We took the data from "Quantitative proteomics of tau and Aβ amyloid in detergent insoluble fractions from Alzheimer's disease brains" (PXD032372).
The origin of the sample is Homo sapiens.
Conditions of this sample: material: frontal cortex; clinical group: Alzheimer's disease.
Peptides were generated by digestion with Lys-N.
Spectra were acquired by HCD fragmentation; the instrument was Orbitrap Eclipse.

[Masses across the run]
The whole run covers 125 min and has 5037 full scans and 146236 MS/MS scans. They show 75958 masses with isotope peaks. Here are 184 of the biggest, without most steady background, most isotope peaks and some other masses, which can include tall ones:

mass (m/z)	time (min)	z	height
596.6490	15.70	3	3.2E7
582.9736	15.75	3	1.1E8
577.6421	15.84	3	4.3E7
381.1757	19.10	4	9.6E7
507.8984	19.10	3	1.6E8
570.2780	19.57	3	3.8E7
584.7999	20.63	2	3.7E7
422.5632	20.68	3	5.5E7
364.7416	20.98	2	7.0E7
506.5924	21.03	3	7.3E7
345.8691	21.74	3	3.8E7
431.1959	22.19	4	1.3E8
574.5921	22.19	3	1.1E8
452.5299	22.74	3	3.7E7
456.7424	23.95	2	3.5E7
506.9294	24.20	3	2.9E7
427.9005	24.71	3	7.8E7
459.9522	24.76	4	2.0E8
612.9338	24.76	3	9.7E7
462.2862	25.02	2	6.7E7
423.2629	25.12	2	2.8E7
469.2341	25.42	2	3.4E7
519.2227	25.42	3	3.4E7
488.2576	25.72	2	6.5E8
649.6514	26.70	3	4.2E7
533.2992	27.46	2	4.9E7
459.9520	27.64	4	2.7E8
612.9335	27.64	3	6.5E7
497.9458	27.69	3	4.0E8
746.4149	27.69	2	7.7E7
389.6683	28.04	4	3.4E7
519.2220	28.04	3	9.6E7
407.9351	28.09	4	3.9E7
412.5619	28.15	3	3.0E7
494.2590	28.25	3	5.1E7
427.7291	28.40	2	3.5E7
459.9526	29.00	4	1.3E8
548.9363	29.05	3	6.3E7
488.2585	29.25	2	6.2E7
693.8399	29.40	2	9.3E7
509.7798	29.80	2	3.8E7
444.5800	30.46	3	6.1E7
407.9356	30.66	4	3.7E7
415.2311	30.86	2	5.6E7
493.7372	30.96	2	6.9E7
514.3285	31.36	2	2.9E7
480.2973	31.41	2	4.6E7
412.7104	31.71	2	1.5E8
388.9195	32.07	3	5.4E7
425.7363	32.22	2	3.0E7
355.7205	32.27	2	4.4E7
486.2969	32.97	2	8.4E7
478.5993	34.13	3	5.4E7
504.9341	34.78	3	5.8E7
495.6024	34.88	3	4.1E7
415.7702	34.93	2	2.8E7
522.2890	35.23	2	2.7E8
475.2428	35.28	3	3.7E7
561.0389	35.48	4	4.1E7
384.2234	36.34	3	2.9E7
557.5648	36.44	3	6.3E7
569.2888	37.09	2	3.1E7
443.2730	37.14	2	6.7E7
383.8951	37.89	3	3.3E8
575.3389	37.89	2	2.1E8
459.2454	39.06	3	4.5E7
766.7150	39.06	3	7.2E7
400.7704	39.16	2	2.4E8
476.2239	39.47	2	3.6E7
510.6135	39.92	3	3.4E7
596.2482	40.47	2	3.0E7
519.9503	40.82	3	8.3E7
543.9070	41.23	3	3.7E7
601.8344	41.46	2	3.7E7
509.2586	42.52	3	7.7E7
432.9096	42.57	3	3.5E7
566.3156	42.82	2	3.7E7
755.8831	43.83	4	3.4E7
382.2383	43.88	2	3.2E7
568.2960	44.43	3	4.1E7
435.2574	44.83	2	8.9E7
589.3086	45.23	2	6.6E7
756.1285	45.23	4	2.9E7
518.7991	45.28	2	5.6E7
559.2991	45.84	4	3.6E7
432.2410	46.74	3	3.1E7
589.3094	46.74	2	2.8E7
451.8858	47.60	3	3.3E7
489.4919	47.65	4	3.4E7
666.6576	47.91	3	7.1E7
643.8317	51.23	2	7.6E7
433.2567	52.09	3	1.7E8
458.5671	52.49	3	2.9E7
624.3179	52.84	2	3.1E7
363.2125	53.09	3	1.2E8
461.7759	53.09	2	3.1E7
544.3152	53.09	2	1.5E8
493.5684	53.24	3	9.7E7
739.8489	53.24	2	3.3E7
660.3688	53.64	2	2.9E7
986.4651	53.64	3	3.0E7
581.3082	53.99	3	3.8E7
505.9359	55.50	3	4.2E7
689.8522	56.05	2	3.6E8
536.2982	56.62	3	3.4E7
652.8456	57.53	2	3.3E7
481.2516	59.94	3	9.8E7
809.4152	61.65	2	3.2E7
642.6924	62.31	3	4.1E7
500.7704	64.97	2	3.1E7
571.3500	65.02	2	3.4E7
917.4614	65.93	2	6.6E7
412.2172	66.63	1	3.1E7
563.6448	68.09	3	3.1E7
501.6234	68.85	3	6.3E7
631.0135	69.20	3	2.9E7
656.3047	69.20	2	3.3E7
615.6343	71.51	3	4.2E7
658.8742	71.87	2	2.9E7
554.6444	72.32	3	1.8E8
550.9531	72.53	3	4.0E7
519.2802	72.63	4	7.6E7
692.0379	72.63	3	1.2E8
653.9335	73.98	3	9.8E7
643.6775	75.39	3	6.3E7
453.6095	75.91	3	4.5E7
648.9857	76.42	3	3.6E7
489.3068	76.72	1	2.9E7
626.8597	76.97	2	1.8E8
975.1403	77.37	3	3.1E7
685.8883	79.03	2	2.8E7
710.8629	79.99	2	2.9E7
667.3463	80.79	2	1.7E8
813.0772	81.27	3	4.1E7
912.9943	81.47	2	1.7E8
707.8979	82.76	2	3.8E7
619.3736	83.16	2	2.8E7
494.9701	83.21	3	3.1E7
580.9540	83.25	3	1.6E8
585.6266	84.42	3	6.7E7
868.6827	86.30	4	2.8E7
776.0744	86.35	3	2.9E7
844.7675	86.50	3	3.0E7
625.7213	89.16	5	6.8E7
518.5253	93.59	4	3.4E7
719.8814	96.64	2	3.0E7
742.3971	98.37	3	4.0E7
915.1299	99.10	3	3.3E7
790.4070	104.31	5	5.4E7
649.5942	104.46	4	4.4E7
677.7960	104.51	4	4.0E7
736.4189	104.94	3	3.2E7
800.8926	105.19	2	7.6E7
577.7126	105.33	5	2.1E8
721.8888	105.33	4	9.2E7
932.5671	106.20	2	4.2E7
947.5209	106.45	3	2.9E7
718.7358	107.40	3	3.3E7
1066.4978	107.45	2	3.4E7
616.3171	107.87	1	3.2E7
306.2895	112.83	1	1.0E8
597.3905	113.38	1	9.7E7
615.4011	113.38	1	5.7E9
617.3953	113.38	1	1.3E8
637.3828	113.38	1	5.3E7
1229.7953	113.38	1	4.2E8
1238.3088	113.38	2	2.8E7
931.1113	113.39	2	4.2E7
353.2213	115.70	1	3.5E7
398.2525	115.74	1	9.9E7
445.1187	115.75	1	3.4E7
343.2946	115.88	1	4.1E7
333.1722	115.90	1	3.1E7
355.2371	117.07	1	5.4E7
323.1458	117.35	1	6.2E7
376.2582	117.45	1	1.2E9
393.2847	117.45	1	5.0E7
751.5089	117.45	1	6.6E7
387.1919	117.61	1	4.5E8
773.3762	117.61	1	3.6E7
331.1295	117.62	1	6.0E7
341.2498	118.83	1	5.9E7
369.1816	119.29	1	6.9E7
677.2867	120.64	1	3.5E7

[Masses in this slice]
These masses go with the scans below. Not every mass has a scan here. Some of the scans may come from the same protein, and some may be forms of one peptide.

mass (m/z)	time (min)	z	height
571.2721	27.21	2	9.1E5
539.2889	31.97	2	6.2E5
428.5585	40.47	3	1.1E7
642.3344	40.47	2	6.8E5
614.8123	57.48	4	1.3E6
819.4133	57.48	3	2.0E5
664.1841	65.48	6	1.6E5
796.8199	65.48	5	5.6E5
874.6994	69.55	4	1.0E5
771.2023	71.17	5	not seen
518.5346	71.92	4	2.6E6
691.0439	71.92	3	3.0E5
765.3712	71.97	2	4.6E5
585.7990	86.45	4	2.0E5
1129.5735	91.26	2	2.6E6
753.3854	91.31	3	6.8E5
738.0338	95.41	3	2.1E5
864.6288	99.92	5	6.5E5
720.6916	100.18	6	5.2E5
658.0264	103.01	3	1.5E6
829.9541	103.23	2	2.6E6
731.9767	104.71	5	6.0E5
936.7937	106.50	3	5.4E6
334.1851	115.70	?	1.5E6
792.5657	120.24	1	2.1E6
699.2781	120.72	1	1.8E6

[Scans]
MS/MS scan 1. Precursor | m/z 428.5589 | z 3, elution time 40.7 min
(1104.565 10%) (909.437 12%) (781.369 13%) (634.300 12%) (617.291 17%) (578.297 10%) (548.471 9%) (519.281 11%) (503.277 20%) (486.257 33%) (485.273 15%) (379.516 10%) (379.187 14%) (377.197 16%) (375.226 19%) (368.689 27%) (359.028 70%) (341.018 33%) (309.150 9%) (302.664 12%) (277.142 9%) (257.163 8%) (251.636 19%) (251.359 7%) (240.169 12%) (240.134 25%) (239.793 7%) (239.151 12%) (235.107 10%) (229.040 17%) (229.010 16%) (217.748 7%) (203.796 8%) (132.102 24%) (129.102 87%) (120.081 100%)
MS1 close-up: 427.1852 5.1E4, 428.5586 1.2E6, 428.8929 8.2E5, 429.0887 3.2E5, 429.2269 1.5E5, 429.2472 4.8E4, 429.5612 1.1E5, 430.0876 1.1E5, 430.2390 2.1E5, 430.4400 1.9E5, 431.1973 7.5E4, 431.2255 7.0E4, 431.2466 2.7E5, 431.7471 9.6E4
Labelled peaks:
| m/z | ion |
|---|---|
| 132.102 | y1 +L |
| 375.226 | y3 +KD |
| 503.277 | y4 +Q |
| 578.297 | y9^2 |
| 129.102 | b2^2 +KK |
| 909.437 | b7 |
| 519.281 | b8^2 +K |
| 485.273 | y4-H2O |
| 486.257 | y4-NH3 |
| 240.169 | b2-NH3 |
| 251.636 | b4-NH3^2 |
| 617.291 | b5-NH3 |
| 309.150 | b5-NH3^2 |
| 257.163 | internal-QK |
| 120.081 | F immonium |
Putative peptide: KKFDDFQKDL (secure)

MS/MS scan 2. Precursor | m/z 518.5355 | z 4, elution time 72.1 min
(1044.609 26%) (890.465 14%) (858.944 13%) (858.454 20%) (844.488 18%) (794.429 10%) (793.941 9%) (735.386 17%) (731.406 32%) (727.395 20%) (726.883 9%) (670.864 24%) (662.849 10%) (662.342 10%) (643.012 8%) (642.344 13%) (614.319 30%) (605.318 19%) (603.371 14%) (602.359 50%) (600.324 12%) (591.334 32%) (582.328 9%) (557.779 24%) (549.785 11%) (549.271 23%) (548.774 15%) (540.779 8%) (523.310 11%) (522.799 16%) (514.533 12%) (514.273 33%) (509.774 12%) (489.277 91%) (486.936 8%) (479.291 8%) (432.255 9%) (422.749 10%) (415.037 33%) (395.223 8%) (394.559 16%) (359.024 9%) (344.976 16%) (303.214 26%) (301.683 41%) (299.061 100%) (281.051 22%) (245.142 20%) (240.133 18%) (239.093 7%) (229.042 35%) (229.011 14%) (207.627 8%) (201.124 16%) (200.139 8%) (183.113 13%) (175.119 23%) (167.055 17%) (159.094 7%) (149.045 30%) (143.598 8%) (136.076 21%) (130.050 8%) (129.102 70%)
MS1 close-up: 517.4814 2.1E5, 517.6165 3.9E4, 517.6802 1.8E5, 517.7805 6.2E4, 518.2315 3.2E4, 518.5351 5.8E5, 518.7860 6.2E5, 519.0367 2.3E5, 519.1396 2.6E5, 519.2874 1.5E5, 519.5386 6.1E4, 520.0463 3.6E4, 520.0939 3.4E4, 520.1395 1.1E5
Labelled peaks:
| m/z | ion |
|---|---|
| 175.119 | y1 +R |
| 303.214 | y2 +K |
| 432.255 | y3 +E |
| 489.277 | y4 +G |
| 245.142 | y4^2 |
| 602.359 | y5 +L |
| 301.683 | y5^2 |
| 731.406 | y6 +E |
| 844.488 | y7 +L |
| 422.749 | y7^2 |
| 479.291 | y8^2 +L |
| 1044.609 | y9 +S |
| 522.799 | y9^2 |
| 591.334 | y10^2 +H |
| 394.559 | y10^3 |
| 793.941 | y13^2 +ELY |
| 858.454 | y14^2 +E |
| 614.319 | b5 |
| 727.395 | b6 +L |
| 890.465 | b7 +Y |
| 514.273 | b8^2 +H |
| 557.779 | b9^2 +S |
| 670.864 | b11^2 +LL |
| 735.386 | b12^2 +E |
| 143.598 | y2-NH3^2 |
| 207.627 | y3-H2O^2 |
| 582.328 | y10-H2O^2 |
| 240.133 | b2-NH3 |
| 548.774 | b9-H2O^2 |
| 549.271 | b9-NH3^2 |
| 605.318 | b10-H2O^2 |
| 662.342 | b11-NH3^2 |
| 726.883 | b12-NH3^2 |
| 183.113 | internal-SL-H2O |
| 201.124 | internal-SL |
| 136.076 | Y immonium |
| 662.849 | b11-NH3^2+i |
Putative peptide: KQVEELYHSLLELGEKR (secure)

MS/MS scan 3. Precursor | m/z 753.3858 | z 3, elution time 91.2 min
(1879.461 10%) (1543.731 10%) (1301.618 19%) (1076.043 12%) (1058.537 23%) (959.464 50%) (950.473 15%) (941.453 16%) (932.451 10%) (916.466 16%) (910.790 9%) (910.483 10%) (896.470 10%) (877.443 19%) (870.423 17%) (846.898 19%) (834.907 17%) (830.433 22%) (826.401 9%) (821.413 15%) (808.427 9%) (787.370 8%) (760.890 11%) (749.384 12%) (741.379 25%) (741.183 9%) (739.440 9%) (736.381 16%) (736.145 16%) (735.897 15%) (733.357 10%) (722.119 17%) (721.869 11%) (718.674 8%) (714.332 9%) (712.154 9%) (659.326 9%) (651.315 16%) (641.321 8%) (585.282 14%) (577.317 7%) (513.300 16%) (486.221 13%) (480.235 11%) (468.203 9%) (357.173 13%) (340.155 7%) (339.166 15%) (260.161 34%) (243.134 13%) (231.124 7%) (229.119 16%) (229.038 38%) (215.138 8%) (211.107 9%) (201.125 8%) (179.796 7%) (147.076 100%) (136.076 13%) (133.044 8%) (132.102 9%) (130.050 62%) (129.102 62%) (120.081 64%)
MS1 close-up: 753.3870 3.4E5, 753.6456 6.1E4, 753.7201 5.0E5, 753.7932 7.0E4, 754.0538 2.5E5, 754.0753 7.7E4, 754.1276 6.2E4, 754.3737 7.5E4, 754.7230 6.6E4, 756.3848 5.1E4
Labelled peaks:
| m/z | ion |
|---|---|
| 147.076 | y1 +Q |
| 260.161 | y2 +L |
| 513.300 | b5 |
| 830.433 | b8 +TSE |
| 959.464 | b9 +E |
| 480.235 | b9^2 |
| 1058.537 | b10 +V |
| 1301.618 | b13 +GAD |
| 651.315 | b13^2 |
| 1543.731 | b15 +LE |
| 950.473 | b18^2 +QVE |
| 130.050 | y1-NH3 |
| 243.134 | y2-NH3 |
| 941.453 | b9-H2O |
| 585.282 | b12-NH3^2 |
| 877.443 | b17-NH3^2 |
| 339.166 | internal-EQV-H2O |
| 357.173 | internal-EQV |
| 486.221 | internal-DLEQ |
Putative peptide: KEAALTSEEVGADLEQVEVLQ (probable)

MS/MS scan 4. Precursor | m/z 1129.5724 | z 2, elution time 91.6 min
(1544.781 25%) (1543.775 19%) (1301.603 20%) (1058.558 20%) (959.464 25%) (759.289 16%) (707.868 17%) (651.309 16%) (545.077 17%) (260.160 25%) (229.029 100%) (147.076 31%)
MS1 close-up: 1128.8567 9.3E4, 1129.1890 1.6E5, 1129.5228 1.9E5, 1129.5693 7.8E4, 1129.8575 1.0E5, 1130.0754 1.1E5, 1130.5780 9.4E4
Same neutral mass as scan 3, in a different charge state and at about the same time. The peaks in common include scan 3's b9, b13, b13^2, y1 and y2.
Labelled peaks:
| m/z | ion |
|---|---|
| 147.076 | y1 +Q |
| 260.160 | y2 +L |
| 959.464 | b9 |
| 1301.603 | b13 |
| 651.309 | b13^2 |
| 707.868 | b14^2 +L |
| 1543.775 | b15 +E |
| 1544.781 | b15+i |
Putative peptide: KEAALTSEEVGADLEQVEVLQ (probable)

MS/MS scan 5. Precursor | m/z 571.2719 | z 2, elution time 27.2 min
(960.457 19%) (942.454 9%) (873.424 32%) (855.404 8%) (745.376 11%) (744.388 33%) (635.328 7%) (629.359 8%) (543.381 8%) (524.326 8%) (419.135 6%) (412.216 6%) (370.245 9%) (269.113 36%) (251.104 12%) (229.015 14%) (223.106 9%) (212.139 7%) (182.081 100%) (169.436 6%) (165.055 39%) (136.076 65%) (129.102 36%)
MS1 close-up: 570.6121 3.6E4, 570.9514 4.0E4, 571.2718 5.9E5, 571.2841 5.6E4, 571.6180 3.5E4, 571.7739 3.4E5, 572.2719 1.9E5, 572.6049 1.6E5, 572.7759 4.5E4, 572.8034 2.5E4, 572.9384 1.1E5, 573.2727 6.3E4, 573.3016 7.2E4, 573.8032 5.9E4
Labelled peaks:
| m/z | ion |
|---|---|
| 182.081 | y1 +Y |
| 269.113 | y2 +S |
| 370.245 | b3 +KLQ |
| 629.359 | b6 +TAS |
| 744.388 | b7 +D |
| 873.424 | b8 +E |
| 960.457 | b9 +S |
| 251.104 | y2-H2O |
| 524.326 | b5-H2O |
| 942.454 | b9-H2O |
| 136.076 | Y immonium |
Putative peptide: KLQTASDESY (secure)

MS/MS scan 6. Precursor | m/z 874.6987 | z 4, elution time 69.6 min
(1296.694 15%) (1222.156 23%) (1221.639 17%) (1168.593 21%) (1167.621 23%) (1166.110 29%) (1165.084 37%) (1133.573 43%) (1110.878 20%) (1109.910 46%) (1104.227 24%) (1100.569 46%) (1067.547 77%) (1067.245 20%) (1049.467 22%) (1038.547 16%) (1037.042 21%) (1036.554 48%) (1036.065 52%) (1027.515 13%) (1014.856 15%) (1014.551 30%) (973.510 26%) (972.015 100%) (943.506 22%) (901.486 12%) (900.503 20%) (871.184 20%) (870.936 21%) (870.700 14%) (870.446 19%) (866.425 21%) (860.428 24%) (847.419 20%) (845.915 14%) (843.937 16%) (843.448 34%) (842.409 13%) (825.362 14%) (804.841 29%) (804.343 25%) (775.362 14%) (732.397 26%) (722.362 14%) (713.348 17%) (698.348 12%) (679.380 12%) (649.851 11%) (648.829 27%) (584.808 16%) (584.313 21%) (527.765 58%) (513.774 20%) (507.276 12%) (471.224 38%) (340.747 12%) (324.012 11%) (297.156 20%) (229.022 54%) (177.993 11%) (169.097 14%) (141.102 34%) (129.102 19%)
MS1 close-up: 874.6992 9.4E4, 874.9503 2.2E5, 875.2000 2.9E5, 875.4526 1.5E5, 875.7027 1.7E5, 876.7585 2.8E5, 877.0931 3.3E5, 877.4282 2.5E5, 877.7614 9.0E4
Labelled peaks:
| m/z | ion |
|---|---|
| 732.397 | y6 |
| 847.419 | y7 +D |
| 843.448 | y14^2 |
| 943.506 | y16^2 +SI |
| 972.015 | y17^2 +G |
| 1100.569 | y19^2 +EQ |
| 1165.084 | y20^2 +E |
| 1221.639 | y21^2 +L |
| 1109.910 | y29^3 |
| 1133.573 | y30^3 +A |
| 169.097 | b2 +PA |
| 297.156 | b3 +Q |
| 698.348 | b7 |
| 471.224 | b9^2 +EN |
| 527.765 | b10^2 +L |
| 1167.621 | b11 +L |
| 584.313 | b11^2 |
| 648.829 | b12^2 +E |
| 713.348 | b13^2 +E |
| 1027.515 | y18-NH3^2 |
| 1067.547 | b20-NH3^2 |
| 141.102 | a2 |
| 870.446 | p-NH3^4 |
| 870.700 | p-NH3^4+i |
Putative peptide: PAQSASRENLLEEQGSIALRQEQIDNQTRIT (probable)

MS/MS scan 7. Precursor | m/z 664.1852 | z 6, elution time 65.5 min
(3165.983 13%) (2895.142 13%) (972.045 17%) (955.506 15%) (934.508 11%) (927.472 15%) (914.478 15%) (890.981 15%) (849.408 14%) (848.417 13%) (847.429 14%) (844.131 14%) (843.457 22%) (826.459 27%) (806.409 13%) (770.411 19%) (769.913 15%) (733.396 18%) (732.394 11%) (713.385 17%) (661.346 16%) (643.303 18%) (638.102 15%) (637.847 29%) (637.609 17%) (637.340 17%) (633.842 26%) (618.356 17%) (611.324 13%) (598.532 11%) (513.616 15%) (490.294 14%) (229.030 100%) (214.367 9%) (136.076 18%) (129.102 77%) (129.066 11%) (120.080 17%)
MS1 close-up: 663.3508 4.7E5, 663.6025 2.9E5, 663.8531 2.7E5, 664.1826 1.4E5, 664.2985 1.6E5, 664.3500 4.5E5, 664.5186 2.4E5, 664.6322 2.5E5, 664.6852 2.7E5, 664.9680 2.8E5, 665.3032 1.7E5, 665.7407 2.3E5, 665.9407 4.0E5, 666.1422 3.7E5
Compared with scan 6, this peptide measures about 484.30 Da heavier. Shared peaks include scan 6's y6, y7 and y14^2. Moved by the same mass, divided by the ion's charge: scan 6's b9^2 to 713.385 (b13^2 here), b10^2 to 769.913 (b14^2 here), b11^2 to 826.459 (b15^2 here), b12^2 to 890.981 (b16^2 here), b13^2 to 955.506 (b17^2 here).
Labelled peaks:
| m/z | ion |
|---|---|
| 490.294 | y4 |
| 618.356 | y5 +Q |
| 732.394 | y6 +N |
| 847.429 | y7 +D |
| 843.457 | y14^2 |
| 129.102 | b2^2 +KK |
| 713.385 | b13^2 |
| 769.913 | b14^2 +L |
| 513.616 | b14^3 |
| 826.459 | b15^2 +L |
| 890.981 | b16^2 +E |
| 955.506 | b17^2 +E |
| 637.340 | b17^3 |
| 934.508 | y16-H2O^2 |
| 661.346 | p-NH3^6 |
| 770.411 | b14^2+i |
Putative peptide: KKLDPAQSASRENLLEEQGSIALRQEQIDNQTRIT (probable)

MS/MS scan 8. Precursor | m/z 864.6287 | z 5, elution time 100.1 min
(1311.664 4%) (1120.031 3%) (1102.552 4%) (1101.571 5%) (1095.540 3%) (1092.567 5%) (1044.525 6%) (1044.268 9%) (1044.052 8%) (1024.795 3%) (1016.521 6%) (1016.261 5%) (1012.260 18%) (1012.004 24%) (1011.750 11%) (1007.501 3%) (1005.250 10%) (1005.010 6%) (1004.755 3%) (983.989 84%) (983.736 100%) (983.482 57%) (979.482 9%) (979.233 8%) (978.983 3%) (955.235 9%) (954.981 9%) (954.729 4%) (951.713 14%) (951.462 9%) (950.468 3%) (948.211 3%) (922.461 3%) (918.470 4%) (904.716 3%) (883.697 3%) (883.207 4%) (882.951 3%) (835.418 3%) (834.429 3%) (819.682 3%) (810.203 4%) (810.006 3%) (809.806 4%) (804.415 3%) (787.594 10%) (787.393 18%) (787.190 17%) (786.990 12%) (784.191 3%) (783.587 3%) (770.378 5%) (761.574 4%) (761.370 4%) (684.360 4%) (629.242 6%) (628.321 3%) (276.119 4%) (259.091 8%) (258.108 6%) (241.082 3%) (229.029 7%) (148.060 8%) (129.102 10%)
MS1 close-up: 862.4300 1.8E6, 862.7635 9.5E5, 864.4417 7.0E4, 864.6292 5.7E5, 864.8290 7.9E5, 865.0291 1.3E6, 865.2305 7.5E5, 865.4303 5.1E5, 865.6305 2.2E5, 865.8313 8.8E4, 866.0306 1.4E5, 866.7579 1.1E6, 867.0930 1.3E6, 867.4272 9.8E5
Labelled peaks:
| m/z | ion |
|---|---|
| 148.060 | y1 +E |
| 276.119 | y2 +Q |
| 1120.031 | y20^2 |
| 684.360 | b12^2 |
| 770.378 | b14^2 +GD |
| 834.429 | b15^2 +K |
| 1101.571 | b30^3 |
| 258.108 | y2-H2O |
| 259.091 | y2-NH3 |
| 1095.540 | b9-NH3 |
| 761.370 | b14-H2O^2 |
Putative peptide: KHEGFERDLAALGDKVNSLGETAERLIQSHPESAEDLQE (uncertain)

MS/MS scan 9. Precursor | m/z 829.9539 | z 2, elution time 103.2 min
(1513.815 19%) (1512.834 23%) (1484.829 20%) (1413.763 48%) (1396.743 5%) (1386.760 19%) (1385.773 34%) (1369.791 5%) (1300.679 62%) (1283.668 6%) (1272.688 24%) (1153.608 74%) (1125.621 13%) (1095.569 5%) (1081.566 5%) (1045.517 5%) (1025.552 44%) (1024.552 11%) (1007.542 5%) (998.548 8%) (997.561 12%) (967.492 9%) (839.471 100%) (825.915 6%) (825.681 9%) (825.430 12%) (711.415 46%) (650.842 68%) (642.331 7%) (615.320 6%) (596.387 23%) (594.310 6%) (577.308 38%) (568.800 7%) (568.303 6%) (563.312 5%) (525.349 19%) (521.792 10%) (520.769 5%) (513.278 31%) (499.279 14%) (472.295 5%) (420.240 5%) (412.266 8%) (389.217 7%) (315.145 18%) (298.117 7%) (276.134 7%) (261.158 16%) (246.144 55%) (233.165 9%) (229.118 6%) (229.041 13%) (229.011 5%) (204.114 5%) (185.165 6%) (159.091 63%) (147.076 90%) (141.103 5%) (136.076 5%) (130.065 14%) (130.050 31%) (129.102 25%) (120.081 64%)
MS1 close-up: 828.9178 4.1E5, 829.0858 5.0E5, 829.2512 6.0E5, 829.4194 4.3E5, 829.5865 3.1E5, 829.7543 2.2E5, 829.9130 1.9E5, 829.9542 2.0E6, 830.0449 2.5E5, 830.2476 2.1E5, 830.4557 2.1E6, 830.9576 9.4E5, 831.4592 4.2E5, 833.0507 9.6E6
Labelled peaks:
| m/z | ion |
|---|---|
| 147.076 | y1 +Q |
| 246.144 | y2 +V |
| 412.266 | b4 |
| 525.349 | b5 +L |
| 596.387 | b6 +A |
| 711.415 | b7 +D |
| 839.471 | b8 +Q |
| 420.240 | b8^2 |
| 1025.552 | b9 +W |
| 513.278 | b9^2 |
| 1153.608 | b10 +Q |
| 577.308 | b10^2 |
| 1300.679 | b11 +F |
| 650.842 | b11^2 |
| 1413.763 | b12 +L |
| 1512.834 | b13 +V |
| 130.050 | y1-NH3 |
| 229.118 | y2-NH3 |
| 1045.517 | y8-H2O |
| 1007.542 | b9-H2O |
| 568.303 | b10-H2O^2 |
| 568.800 | b10-NH3^2 |
| 642.331 | b11-NH3^2 |
| 1396.743 | b12-NH3 |
| 997.561 | a9 |
| 1125.621 | a10 |
| 1272.688 | a11 |
| 1385.773 | a12 |
| 1484.829 | a13 |
| 233.165 | internal-FL-CO |
| 261.158 | internal-FL |
| 276.134 | internal-QF |
| 315.145 | internal-QW |
| 389.217 | internal-QFL |
| 120.081 | F immonium |
| 159.091 | W immonium |
Putative peptide: RLAALADQWQFLVQ (secure)

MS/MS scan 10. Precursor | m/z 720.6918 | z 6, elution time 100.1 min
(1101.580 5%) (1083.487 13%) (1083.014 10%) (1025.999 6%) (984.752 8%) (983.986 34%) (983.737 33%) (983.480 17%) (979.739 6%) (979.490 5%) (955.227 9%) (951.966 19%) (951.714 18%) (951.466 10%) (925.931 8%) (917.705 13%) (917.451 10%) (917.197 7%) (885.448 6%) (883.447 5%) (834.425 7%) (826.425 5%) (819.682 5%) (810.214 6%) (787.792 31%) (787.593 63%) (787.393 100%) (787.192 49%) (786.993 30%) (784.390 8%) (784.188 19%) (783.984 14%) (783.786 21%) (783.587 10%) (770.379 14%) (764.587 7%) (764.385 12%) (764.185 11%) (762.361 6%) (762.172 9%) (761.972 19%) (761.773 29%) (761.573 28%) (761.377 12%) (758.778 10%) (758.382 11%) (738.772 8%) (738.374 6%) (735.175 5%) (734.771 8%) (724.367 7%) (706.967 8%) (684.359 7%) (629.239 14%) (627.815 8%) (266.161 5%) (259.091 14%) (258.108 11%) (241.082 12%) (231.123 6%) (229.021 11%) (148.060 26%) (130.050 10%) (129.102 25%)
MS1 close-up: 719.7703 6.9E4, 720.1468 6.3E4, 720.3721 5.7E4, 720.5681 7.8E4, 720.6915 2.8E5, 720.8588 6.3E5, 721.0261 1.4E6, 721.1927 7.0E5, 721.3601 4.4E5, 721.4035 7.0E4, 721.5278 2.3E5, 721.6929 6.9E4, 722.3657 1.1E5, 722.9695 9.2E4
Labelled peaks:
| m/z | ion |
|---|---|
| 148.060 | y1 +E |
| 266.161 | b2 +KH |
| 627.815 | b11^2 |
| 684.359 | b12^2 +L |
| 770.379 | b14^2 +GD |
| 834.425 | b15^2 +K |
| 1101.580 | b30^3 |
| 130.050 | y1-H2O |
| 258.108 | y2-H2O |
| 259.091 | y2-NH3 |
| 1083.014 | y19-NH3^2 |
| 761.377 | b14-H2O^2 |
Putative peptide: KHEGFERDLAALGDKVNSLGETAERLIQSHPESAEDLQE (uncertain)

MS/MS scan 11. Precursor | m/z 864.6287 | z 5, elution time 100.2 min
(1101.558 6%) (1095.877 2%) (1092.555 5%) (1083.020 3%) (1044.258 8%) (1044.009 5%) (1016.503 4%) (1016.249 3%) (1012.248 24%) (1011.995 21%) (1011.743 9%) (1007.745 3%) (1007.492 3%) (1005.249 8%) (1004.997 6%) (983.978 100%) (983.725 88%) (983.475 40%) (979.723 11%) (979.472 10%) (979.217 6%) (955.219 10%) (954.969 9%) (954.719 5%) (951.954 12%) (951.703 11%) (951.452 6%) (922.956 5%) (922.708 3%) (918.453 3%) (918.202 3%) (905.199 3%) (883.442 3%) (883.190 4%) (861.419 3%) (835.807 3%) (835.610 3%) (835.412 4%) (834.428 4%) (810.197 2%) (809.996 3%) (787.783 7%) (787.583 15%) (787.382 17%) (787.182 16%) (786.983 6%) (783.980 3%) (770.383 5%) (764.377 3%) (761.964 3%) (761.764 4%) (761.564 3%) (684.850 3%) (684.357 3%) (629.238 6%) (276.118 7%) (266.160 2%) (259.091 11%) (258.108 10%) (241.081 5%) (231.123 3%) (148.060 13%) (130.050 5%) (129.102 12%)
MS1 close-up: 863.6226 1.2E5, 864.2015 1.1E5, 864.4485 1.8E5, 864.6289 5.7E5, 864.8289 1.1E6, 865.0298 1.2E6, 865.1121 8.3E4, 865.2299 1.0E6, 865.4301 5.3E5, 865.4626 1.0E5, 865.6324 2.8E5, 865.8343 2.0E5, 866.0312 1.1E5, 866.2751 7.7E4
Labelled peaks:
| m/z | ion |
|---|---|
| 148.060 | y1 +E |
| 276.118 | y2 +Q |
| 266.160 | b2 +KH |
| 684.357 | b12^2 |
| 770.383 | b14^2 +GD |
| 834.428 | b15^2 +K |
| 1101.558 | b30^3 |
| 130.050 | y1-H2O |
| 258.108 | y2-H2O |
| 259.091 | y2-NH3 |
Putative peptide: KHEGFERDLAALGDKVNSLGETAERLIQSHPESAEDLQE (uncertain)

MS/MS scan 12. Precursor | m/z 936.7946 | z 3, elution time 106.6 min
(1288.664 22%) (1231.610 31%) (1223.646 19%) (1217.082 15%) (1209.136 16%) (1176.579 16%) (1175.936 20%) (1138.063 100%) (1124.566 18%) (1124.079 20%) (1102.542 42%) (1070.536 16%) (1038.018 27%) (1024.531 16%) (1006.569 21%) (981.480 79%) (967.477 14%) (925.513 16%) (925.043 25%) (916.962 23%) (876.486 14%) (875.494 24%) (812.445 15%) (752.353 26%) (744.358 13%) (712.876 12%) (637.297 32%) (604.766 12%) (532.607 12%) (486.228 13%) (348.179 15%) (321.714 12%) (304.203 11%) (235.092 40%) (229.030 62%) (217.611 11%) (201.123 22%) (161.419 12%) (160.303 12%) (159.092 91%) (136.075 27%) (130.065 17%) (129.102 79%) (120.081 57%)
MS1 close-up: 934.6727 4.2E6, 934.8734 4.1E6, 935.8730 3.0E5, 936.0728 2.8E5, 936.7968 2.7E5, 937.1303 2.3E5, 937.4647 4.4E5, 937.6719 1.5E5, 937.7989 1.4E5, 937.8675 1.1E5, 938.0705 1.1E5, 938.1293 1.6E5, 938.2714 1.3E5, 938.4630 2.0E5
Labelled peaks:
| m/z | ion |
|---|---|
| 235.092 | y2 +SE |
| 348.179 | y3 +I |
| 916.962 | b16^2 |
| 981.480 | b17^2 +E |
| 1038.018 | b18^2 +I |
| 1102.542 | b19^2 +E |
| 1138.063 | b20^2 +A |
| 486.228 | internal-RDVD |
| 120.081 | F immonium |
| 159.092 | W immonium |
Putative peptide: KLGESQTLQQFSRDVDEIEAWISE (probable)

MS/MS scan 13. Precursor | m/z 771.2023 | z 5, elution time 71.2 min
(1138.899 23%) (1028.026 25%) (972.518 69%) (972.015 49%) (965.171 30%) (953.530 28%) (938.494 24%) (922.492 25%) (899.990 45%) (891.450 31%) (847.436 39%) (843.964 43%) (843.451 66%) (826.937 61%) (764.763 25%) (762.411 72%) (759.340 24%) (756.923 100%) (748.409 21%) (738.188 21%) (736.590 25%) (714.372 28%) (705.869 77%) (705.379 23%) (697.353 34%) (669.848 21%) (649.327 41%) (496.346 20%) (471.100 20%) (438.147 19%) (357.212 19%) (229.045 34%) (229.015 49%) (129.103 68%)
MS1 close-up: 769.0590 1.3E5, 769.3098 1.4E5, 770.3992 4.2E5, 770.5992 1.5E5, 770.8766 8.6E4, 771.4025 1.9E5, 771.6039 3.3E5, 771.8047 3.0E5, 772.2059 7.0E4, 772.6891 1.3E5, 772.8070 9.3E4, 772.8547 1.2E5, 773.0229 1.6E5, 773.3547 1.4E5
Compared with scan 7, this peptide measures about 128.09 Da lighter. Recurring here: that scan's y14^2. Moved by the same mass, divided by the ion's charge: that scan's b13^2 to 649.327 (b12^2 here), b14^2 to 705.869 (b13^2 here), b15^2 to 762.411 (b14^2 here), b16^2 to 826.937 (b15^2 here), b17^2 to 891.450 (b16^2 here).
Labelled peaks:
| m/z | ion |
|---|---|
| 843.451 | y14^2 |
| 899.990 | y15^2 +I |
| 972.015 | y17^2 +GS |
| 357.212 | b3 +KLD |
| 649.327 | b12^2 |
| 705.869 | b13^2 +L |
| 762.411 | b14^2 +L |
| 826.937 | b15^2 +E |
| 891.450 | b16^2 +E |
| 697.353 | b13-NH3^2 |
| 972.518 | y17^2+i |
Putative peptide: KLDPAQSASRENLLEEQGSIALRQEQIDNQTRIT (probable)

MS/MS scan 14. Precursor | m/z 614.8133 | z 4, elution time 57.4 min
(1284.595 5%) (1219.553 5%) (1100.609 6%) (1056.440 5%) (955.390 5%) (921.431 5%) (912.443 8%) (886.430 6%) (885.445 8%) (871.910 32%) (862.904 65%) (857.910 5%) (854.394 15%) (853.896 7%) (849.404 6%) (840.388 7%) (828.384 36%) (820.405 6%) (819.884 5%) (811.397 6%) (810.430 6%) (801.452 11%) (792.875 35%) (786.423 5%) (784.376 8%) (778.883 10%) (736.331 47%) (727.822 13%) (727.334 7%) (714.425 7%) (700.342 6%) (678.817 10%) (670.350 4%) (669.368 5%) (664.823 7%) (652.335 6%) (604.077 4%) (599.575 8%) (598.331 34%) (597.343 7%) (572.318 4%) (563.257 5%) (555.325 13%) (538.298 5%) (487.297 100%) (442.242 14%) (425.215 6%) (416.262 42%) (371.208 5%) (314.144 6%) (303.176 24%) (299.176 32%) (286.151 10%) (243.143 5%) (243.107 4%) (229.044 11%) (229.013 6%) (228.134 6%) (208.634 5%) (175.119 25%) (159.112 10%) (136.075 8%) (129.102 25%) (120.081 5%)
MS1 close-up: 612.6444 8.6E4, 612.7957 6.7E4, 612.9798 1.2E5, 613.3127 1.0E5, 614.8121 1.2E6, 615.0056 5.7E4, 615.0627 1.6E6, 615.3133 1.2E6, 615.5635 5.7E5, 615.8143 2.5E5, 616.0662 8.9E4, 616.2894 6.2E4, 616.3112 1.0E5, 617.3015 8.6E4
Labelled peaks:
| m/z | ion |
|---|---|
| 175.119 | y1 +R |
| 303.176 | y2 +Q |
| 416.262 | y3 +L |
| 208.634 | y3^2 |
| 487.297 | y4 +A |
| 714.425 | y6 +VQ |
| 801.452 | y7 +S |
| 1100.609 | y10 +DLA |
| 243.143 | b2 +KN |
| 371.208 | b3 +Q |
| 442.242 | b4 +A |
| 555.325 | b5 +L |
| 669.368 | b6 +N |
| 885.445 | b8 +TD |
| 1219.553 | b11 +NYG |
| 678.817 | b12^2 +H |
| 736.331 | b13^2 +D |
| 792.875 | b14^2 +L |
| 828.384 | b15^2 +A |
| 871.910 | b16^2 +S |
| 921.431 | b17^2 +V |
| 286.151 | y2-NH3 |
| 598.331 | y5-NH3 |
| 425.215 | b4-NH3 |
| 538.298 | b5-NH3 |
| 652.335 | b6-NH3 |
| 727.334 | b13-H2O^2 |
| 727.822 | b13-NH3^2 |
| 819.884 | b15-NH3^2 |
| 862.904 | b16-H2O^2 |
| 912.443 | b17-H2O^2 |
| 228.134 | internal-LN |
| 243.107 | internal-NQ |
| 314.144 | internal-NQA |
| 136.075 | Y immonium |
Putative peptide: KNQALNTDNYGHDLASVQALQR (secure)

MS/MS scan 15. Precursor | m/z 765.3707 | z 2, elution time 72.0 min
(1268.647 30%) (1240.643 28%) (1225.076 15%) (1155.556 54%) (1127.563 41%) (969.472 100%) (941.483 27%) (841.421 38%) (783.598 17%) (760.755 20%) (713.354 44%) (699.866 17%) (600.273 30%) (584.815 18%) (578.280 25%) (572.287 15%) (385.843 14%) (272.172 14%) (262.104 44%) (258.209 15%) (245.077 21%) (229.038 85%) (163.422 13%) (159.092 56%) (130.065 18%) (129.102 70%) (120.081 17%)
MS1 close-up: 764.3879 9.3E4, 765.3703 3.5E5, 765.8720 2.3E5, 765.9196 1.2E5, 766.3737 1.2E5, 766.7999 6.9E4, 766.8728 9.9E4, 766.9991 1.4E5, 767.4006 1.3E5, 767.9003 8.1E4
Labelled peaks:
| m/z | ion |
|---|---|
| 262.104 | y2 +NE |
| 600.273 | b5 |
| 713.354 | b6 +L |
| 841.421 | b7 +Q |
| 969.472 | b8 +Q |
| 1155.556 | b9 +W |
| 578.280 | b9^2 |
| 1268.647 | b10 +I |
| 245.077 | y2-NH3 |
| 941.483 | a8 |
| 1127.563 | a9 |
| 1240.643 | a10 |
| 159.092 | W immonium |
Putative peptide: REANELQQWINE (secure)

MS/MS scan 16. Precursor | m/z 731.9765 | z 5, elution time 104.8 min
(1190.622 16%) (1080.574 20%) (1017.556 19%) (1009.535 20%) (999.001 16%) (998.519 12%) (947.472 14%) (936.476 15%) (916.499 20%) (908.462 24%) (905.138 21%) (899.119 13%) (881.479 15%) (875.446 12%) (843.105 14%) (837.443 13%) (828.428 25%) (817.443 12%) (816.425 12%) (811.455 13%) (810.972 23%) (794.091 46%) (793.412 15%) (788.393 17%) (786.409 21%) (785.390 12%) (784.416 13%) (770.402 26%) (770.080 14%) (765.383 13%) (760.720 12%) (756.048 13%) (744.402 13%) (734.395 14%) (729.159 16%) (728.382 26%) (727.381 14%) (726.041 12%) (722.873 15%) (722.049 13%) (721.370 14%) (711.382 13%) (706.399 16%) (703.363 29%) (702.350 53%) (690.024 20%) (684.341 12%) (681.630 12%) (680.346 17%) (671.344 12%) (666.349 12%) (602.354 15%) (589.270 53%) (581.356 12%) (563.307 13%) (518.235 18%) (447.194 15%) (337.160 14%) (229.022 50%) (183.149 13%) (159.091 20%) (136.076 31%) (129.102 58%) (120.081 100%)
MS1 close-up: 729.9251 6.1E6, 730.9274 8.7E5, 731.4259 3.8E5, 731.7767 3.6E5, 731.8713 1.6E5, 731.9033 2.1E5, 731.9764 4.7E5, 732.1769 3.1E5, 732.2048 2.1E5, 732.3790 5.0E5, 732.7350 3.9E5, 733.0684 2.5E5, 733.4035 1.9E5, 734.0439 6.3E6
Labelled peaks:
| m/z | ion |
|---|---|
| 447.194 | y4 |
| 518.235 | y5 +A |
| 589.270 | y6 +A |
| 702.350 | y7 +I |
| 998.519 | b17^2 |
| 727.381 | b19^3 +AL |
| 770.080 | b20^3 +Q |
| 947.472 | b25^3 |
| 786.409 | y15-NH3^2 |
| 728.382 | p-NH3^5 |
| 337.160 | internal-AAGH |
| 120.081 | F immonium |
| 136.076 | Y immonium |
Putative peptide: KHEDFDKAINVQEEKIAALQAFADQLIAAGHYA selected as M+1 (favoured); or KHEDFDKAIN[+0.9840]VQEEKIAALQAFADQLIAAGHYA (outside chance)

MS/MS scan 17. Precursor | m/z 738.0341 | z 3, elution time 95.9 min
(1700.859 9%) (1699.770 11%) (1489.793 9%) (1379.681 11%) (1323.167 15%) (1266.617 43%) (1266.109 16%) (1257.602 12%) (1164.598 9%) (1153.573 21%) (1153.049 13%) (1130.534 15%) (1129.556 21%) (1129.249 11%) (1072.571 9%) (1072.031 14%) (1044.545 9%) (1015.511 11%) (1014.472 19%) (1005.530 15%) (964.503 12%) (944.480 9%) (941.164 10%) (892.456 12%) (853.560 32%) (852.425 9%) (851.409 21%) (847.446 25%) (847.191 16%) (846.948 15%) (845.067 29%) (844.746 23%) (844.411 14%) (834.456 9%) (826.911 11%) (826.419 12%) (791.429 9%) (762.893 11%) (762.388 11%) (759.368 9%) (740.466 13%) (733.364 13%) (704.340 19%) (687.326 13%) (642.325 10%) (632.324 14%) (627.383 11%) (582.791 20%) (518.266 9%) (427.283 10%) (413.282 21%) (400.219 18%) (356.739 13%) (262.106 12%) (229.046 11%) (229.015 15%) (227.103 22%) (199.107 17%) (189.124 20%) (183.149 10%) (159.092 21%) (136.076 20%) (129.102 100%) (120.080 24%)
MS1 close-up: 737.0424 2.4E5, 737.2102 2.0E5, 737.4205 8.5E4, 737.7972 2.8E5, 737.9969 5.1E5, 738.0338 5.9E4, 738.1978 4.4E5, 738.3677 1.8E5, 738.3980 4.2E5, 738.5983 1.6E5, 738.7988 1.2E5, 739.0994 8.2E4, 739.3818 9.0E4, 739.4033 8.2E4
Labelled peaks:
| m/z | ion |
|---|---|
| 262.106 | y2 +NE |
| 1153.573 | b9 |
| 762.388 | b12^2 +ELQ |
| 826.419 | b13^2 +Q |
| 120.080 | F immonium |
| 159.092 | W immonium |
| 762.893 | b12^2+i |
Putative peptide: KFM[+15.9949]LFREANELQQWINE (probable)

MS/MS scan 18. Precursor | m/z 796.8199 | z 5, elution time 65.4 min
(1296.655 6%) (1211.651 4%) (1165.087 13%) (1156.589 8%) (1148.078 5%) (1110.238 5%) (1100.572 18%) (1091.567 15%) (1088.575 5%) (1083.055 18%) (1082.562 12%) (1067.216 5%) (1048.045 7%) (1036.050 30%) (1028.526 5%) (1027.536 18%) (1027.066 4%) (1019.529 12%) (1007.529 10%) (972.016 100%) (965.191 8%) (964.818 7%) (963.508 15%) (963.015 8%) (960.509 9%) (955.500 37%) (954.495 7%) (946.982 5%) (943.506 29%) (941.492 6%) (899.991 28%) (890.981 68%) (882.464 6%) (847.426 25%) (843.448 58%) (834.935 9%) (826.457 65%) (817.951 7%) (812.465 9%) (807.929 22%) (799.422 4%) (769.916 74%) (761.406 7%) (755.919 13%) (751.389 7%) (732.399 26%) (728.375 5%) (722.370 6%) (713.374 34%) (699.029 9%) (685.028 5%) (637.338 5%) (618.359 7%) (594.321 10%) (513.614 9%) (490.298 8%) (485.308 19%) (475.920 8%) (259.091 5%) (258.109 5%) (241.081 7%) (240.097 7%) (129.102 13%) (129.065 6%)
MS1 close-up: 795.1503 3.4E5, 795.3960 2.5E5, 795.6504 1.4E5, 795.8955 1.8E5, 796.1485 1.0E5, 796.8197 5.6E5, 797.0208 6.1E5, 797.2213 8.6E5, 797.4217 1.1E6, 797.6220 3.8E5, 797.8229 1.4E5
Same neutral mass as scan 7, at another charge and at about the same time. Recurring here: that scan's b16^2, b17^2, b17^3, y4, y5, y6, y7 and y14^2.
Labelled peaks:
| m/z | ion |
|---|---|
| 490.298 | y4 |
| 618.359 | y5 +Q |
| 732.399 | y6 +N |
| 847.426 | y7 +D |
| 960.509 | y8 +I |
| 1088.575 | y9 +Q |
| 751.389 | y12^2 +RQE |
| 807.929 | y13^2 +L |
| 843.448 | y14^2 +A |
| 899.991 | y15^2 +I |
| 943.506 | y16^2 +S |
| 972.016 | y17^2 +G |
| 1036.050 | y18^2 +Q |
| 1100.572 | y19^2 +E |
| 1165.087 | y20^2 +E |
| 1067.216 | y28^3 |
| 129.102 | b2^2 +KK |
| 485.308 | b4 +LD |
| 713.374 | b13^2 |
| 475.920 | b13^3 |
| 769.916 | b14^2 +L |
| 513.614 | b14^3 |
| 826.457 | b15^2 +L |
| 890.981 | b16^2 +E |
| 594.321 | b16^3 |
| 955.500 | b17^2 +E |
| 637.338 | b17^3 |
| 1019.529 | b18^2 +Q |
| 1048.045 | b19^2 +G |
| 699.029 | b19^3 |
| 1091.567 | b20^2 +S |
| 1007.529 | b27^3 |
| 799.422 | y13-NH3^2 |
| 834.935 | y14-NH3^2 |
| 963.015 | y17-H2O^2 |
| 963.508 | y17-NH3^2 |
| 1027.536 | y18-NH3^2 |
| 761.406 | b14-NH3^2 |
| 817.951 | b15-NH3^2 |
| 882.464 | b16-NH3^2 |
| 946.982 | b17-NH3^2 |
| 240.097 | internal-EQ-H2O |
| 241.081 | internal-EE-H2O |
| 258.109 | internal-EQ |
| 259.091 | internal-EE |
Putative peptide: KKLDPAQSASRENLLEEQGSIALRQEQIDNQTRIT (secure)

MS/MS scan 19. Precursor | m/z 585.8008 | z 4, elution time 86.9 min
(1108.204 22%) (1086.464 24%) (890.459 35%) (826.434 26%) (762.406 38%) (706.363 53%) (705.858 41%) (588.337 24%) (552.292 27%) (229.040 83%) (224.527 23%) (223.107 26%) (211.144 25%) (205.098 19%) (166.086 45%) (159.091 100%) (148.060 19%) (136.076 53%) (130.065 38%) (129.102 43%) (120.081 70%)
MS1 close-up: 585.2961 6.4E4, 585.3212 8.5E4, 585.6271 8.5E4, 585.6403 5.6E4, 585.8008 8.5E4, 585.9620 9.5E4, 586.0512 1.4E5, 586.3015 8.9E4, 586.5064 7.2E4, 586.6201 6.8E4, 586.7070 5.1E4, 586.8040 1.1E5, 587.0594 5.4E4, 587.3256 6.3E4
Labelled peaks:
| m/z | ion |
|---|---|
| 148.060 | y1 +E |
| 129.102 | b2^2 +KK |
| 705.858 | b11^2 |
| 762.406 | b12^2 +L |
| 826.434 | b13^2 +Q |
| 890.459 | b14^2 +Q |
| 120.081 | F immonium |
| 159.091 | W immonium |
| 706.363 | b11^2+i |
Putative peptide: KKFM[+15.9949]LFREANELQQWINE (probable)

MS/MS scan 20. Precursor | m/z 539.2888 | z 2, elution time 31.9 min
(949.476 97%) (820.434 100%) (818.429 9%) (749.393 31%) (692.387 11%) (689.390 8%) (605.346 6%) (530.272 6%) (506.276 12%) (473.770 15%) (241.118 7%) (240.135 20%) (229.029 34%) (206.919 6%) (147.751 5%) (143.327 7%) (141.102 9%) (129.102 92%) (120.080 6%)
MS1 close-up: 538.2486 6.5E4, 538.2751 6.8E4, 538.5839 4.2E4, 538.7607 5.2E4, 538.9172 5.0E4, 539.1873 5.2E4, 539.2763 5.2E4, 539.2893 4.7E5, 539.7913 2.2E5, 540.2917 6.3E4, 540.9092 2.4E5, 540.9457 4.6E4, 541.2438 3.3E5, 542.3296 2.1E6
Labelled peaks:
| m/z | ion |
|---|---|
| 506.276 | y4 |
| 605.346 | y5 +V |
| 692.387 | y6 +S |
| 749.393 | y7 +G |
| 820.434 | y8 +A |
| 949.476 | y9 +E |
| 240.135 | b2-H2O |
| 241.118 | b2-NH3 |
Putative peptide: KEAGSVSLRM (secure)

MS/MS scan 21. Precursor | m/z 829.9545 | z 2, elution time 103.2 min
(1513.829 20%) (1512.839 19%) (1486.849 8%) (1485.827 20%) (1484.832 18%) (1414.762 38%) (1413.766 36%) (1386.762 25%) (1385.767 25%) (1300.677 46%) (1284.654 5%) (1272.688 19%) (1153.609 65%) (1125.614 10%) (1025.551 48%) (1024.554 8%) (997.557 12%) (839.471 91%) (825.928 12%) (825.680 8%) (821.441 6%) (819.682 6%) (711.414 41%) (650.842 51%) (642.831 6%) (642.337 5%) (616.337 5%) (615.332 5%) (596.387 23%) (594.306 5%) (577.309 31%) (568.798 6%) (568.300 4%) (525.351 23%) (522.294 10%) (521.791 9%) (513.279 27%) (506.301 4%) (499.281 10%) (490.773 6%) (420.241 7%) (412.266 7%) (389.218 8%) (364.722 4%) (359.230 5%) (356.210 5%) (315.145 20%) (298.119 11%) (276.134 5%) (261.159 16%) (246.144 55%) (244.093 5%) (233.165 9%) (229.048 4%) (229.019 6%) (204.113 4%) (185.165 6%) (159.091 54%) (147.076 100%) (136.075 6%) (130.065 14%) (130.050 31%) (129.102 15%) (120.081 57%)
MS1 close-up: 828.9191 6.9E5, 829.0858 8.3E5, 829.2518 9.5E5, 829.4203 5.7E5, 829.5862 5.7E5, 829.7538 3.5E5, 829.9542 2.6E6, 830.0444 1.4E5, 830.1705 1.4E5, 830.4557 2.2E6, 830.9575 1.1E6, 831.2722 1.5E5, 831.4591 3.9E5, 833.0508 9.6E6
Same precursor as scan 9 and at about the same time. Recurring here: scan 9's b10, b10^2, b11, b11^2, b12, b13, y1 and y2.
Labelled peaks:
| m/z | ion |
|---|---|
| 147.076 | y1 +Q |
| 246.144 | y2 +V |
| 359.230 | y3 +L |
| 506.301 | y4 +F |
| 412.266 | b4 |
| 525.351 | b5 +L |
| 596.387 | b6 +A |
| 711.414 | b7 +D |
| 356.210 | b7^2 |
| 839.471 | b8 +Q |
| 420.241 | b8^2 |
| 1025.551 | b9 +W |
| 513.279 | b9^2 |
| 1153.609 | b10 +Q |
| 577.309 | b10^2 |
| 1300.677 | b11 +F |
| 650.842 | b11^2 |
| 1413.766 | b12 +L |
| 1512.839 | b13 +V |
| 130.050 | y1-NH3 |
| 568.300 | b10-H2O^2 |
| 568.798 | b10-NH3^2 |
| 997.557 | a9 |
| 1125.614 | a10 |
| 1272.688 | a11 |
| 1385.767 | a12 |
| 1484.832 | a13 |
| 821.441 | p-NH3^2 |
| 233.165 | internal-FL-CO |
| 244.093 | internal-DQ |
| 261.159 | internal-FL |
| 276.134 | internal-QF |
| 315.145 | internal-QW |
| 389.218 | internal-QFL |
| 120.081 | F immonium |
| 159.091 | W immonium |
| 1386.762 | a12+i |
| 1414.762 | b12+i |
| 1485.827 | a13+i |
Putative peptide: RLAALADQWQFLVQ (secure)

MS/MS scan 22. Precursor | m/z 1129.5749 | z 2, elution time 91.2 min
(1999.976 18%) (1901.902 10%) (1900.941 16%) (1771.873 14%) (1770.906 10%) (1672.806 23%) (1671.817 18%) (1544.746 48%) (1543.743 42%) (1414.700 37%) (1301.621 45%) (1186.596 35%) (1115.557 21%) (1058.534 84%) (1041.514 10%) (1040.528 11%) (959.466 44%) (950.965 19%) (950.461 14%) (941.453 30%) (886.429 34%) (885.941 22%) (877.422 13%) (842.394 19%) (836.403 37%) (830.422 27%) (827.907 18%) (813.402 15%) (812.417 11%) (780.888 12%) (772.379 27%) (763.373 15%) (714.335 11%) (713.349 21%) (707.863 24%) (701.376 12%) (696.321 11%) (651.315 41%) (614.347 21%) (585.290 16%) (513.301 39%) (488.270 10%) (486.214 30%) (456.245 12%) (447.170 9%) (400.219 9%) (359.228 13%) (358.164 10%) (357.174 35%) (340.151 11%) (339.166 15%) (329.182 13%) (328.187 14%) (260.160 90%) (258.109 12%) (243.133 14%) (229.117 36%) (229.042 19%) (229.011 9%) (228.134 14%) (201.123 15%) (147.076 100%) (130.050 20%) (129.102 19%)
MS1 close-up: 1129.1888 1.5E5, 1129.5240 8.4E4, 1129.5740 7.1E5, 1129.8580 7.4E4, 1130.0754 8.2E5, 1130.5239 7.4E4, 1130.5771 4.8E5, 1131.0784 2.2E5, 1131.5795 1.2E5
The same neutral mass as scan 3, in a different charge state and at about the same time. The peaks in common include scan 3's b9, b10, b13, b13^2, b15, b18^2, y1 and y2.
Labelled peaks:
| m/z | ion |
|---|---|
| 147.076 | y1 +Q |
| 260.160 | y2 +L |
| 359.228 | y3 +V |
| 488.270 | y4 +E |
| 329.182 | b3 +KEA |
| 400.219 | b4 +A |
| 513.301 | b5 +L |
| 614.347 | b6 +T |
| 701.376 | b7 +S |
| 830.422 | b8 +E |
| 959.466 | b9 +E |
| 1058.534 | b10 +V |
| 1115.557 | b11 +G |
| 1186.596 | b12 +A |
| 1301.621 | b13 +D |
| 651.315 | b13^2 |
| 1414.700 | b14 +L |
| 707.863 | b14^2 |
| 1543.743 | b15 +E |
| 772.379 | b15^2 |
| 1671.817 | b16 +Q |
| 836.403 | b16^2 |
| 885.941 | b17^2 +V |
| 950.461 | b18^2 +E |
| 130.050 | y1-NH3 |
| 243.133 | y2-NH3 |
| 812.417 | b8-H2O |
| 813.402 | b8-NH3 |
| 941.453 | b9-H2O |
| 1040.528 | b10-H2O |
| 1041.514 | b10-NH3 |
| 585.290 | b12-NH3^2 |
| 763.373 | b15-H2O^2 |
| 877.422 | b17-NH3^2 |
| 201.123 | internal-EV-CO |
| 228.134 | internal-QV |
| 229.117 | internal-EV |
| 258.109 | internal-EQ |
| 328.187 | internal-VEV |
| 339.166 | internal-EQV-H2O |
| 357.174 | internal-EQV |
| 447.170 | internal-TSEE |
| 456.245 | internal-QVEV |
| 950.965 | b18^2+i |
| 1544.746 | b15+i |
Putative peptide: KEAALTSEEVGADLEQVEVLQ (secure)

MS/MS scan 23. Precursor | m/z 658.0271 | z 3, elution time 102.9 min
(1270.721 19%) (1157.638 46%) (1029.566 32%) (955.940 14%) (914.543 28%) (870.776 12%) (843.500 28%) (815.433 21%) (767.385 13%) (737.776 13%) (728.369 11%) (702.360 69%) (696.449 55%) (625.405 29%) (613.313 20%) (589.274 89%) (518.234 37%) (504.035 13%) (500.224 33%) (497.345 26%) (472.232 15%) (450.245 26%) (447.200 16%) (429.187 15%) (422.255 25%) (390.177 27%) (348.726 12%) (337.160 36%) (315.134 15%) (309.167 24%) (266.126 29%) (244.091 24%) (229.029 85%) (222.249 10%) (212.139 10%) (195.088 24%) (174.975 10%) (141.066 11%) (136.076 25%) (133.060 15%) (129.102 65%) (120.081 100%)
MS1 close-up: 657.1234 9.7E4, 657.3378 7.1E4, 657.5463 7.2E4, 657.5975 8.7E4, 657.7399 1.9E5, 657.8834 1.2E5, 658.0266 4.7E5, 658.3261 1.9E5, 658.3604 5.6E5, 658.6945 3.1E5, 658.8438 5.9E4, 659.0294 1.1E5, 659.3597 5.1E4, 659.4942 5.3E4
Labelled peaks:
| m/z | ion |
|---|---|
| 390.177 | y3 +HYA |
| 447.200 | y4 +G |
| 518.234 | y5 +A |
| 589.274 | y6 +A |
| 702.360 | y7 +I |
| 815.433 | y8 +L |
| 497.345 | b5 |
| 625.405 | b6 +Q |
| 696.449 | b7 +A |
| 348.726 | b7^2 |
| 843.500 | b8 +F |
| 422.255 | b8^2 |
| 914.543 | b9 +A |
| 1029.566 | b10 +D |
| 1157.638 | b11 +Q |
| 1270.721 | b12 +L |
| 429.187 | y4-H2O |
| 195.088 | internal-GH |
| 244.091 | internal-DQ |
| 266.126 | internal-AGH |
| 337.160 | internal-AAGH |
| 120.081 | F immonium |
| 136.076 | Y immonium |
Putative peptide: KIAALQAFADQLIAAGHYA (secure)

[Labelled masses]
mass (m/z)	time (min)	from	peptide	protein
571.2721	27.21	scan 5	KLQTASDESY	SPTAN1
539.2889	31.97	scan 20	KEAGSVSLRM	SPTAN1
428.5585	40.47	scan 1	KKFDDFQKDL	SPTAN1
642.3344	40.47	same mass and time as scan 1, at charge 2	KKFDDFQKDL	SPTAN1
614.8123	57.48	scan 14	KNQALNTDNYGHDLASVQALQR	SPTAN1
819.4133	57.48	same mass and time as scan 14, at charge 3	KNQALNTDNYGHDLASVQALQR	SPTAN1
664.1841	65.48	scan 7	KKLDPAQSASRENLLEEQGSIALRQEQIDNQTRIT	SPTAN1
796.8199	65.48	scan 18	KKLDPAQSASRENLLEEQGSIALRQEQIDNQTRIT	SPTAN1
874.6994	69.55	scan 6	PAQSASRENLLEEQGSIALRQEQIDNQTRIT	SPTAN1
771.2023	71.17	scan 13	KLDPAQSASRENLLEEQGSIALRQEQIDNQTRIT	SPTAN1
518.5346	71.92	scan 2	KQVEELYHSLLELGEKR	SPTAN1
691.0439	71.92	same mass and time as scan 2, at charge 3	KQVEELYHSLLELGEKR	SPTAN1
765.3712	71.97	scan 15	REANELQQWINE	SPTAN1
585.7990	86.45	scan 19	KKFM[+15.9949]LFREANELQQWINE	SPTAN1
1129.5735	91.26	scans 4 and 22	KEAALTSEEVGADLEQVEVLQ	SPTAN1
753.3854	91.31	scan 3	KEAALTSEEVGADLEQVEVLQ	SPTAN1
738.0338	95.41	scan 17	KFM[+15.9949]LFREANELQQWINE	SPTAN1
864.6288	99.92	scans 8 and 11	KHEGFERDLAALGDKVNSLGETAERLIQSHPESAEDLQE (uncertain)	SPTAN1, if the peptide is right
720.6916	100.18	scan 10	KHEGFERDLAALGDKVNSLGETAERLIQSHPESAEDLQE (uncertain)	SPTAN1, if the peptide is right
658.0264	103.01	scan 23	KIAALQAFADQLIAAGHYA	SPTAN1
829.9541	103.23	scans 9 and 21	RLAALADQWQFLVQ	SPTAN1
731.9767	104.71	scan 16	KHEDFDKAINVQEEKIAALQAFADQLIAAGHYA selected as M+1 (uncertain)	SPTAN1
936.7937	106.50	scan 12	KLGESQTLQQFSRDVDEIEAWISE	SPTAN1
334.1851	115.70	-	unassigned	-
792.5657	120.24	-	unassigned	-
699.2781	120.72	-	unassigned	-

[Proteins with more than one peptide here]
- Scans 1, 2, 3, 4, 5, 6, 7, 9, 12, 13, 14, 15, 16, 17, 18, 19, 20, 21, 22 and 23: 16 peptides of Spectrin alpha chain, non-erythrocytic 1 (SPTAN1, Q13813). These scans cover residues 1022-1083, 1092-1140, 1252-1273, 1486-1518, 1546-1579 and 1632-1645 of its 2472 residues. Scans 8, 10 and 11 may belong here too.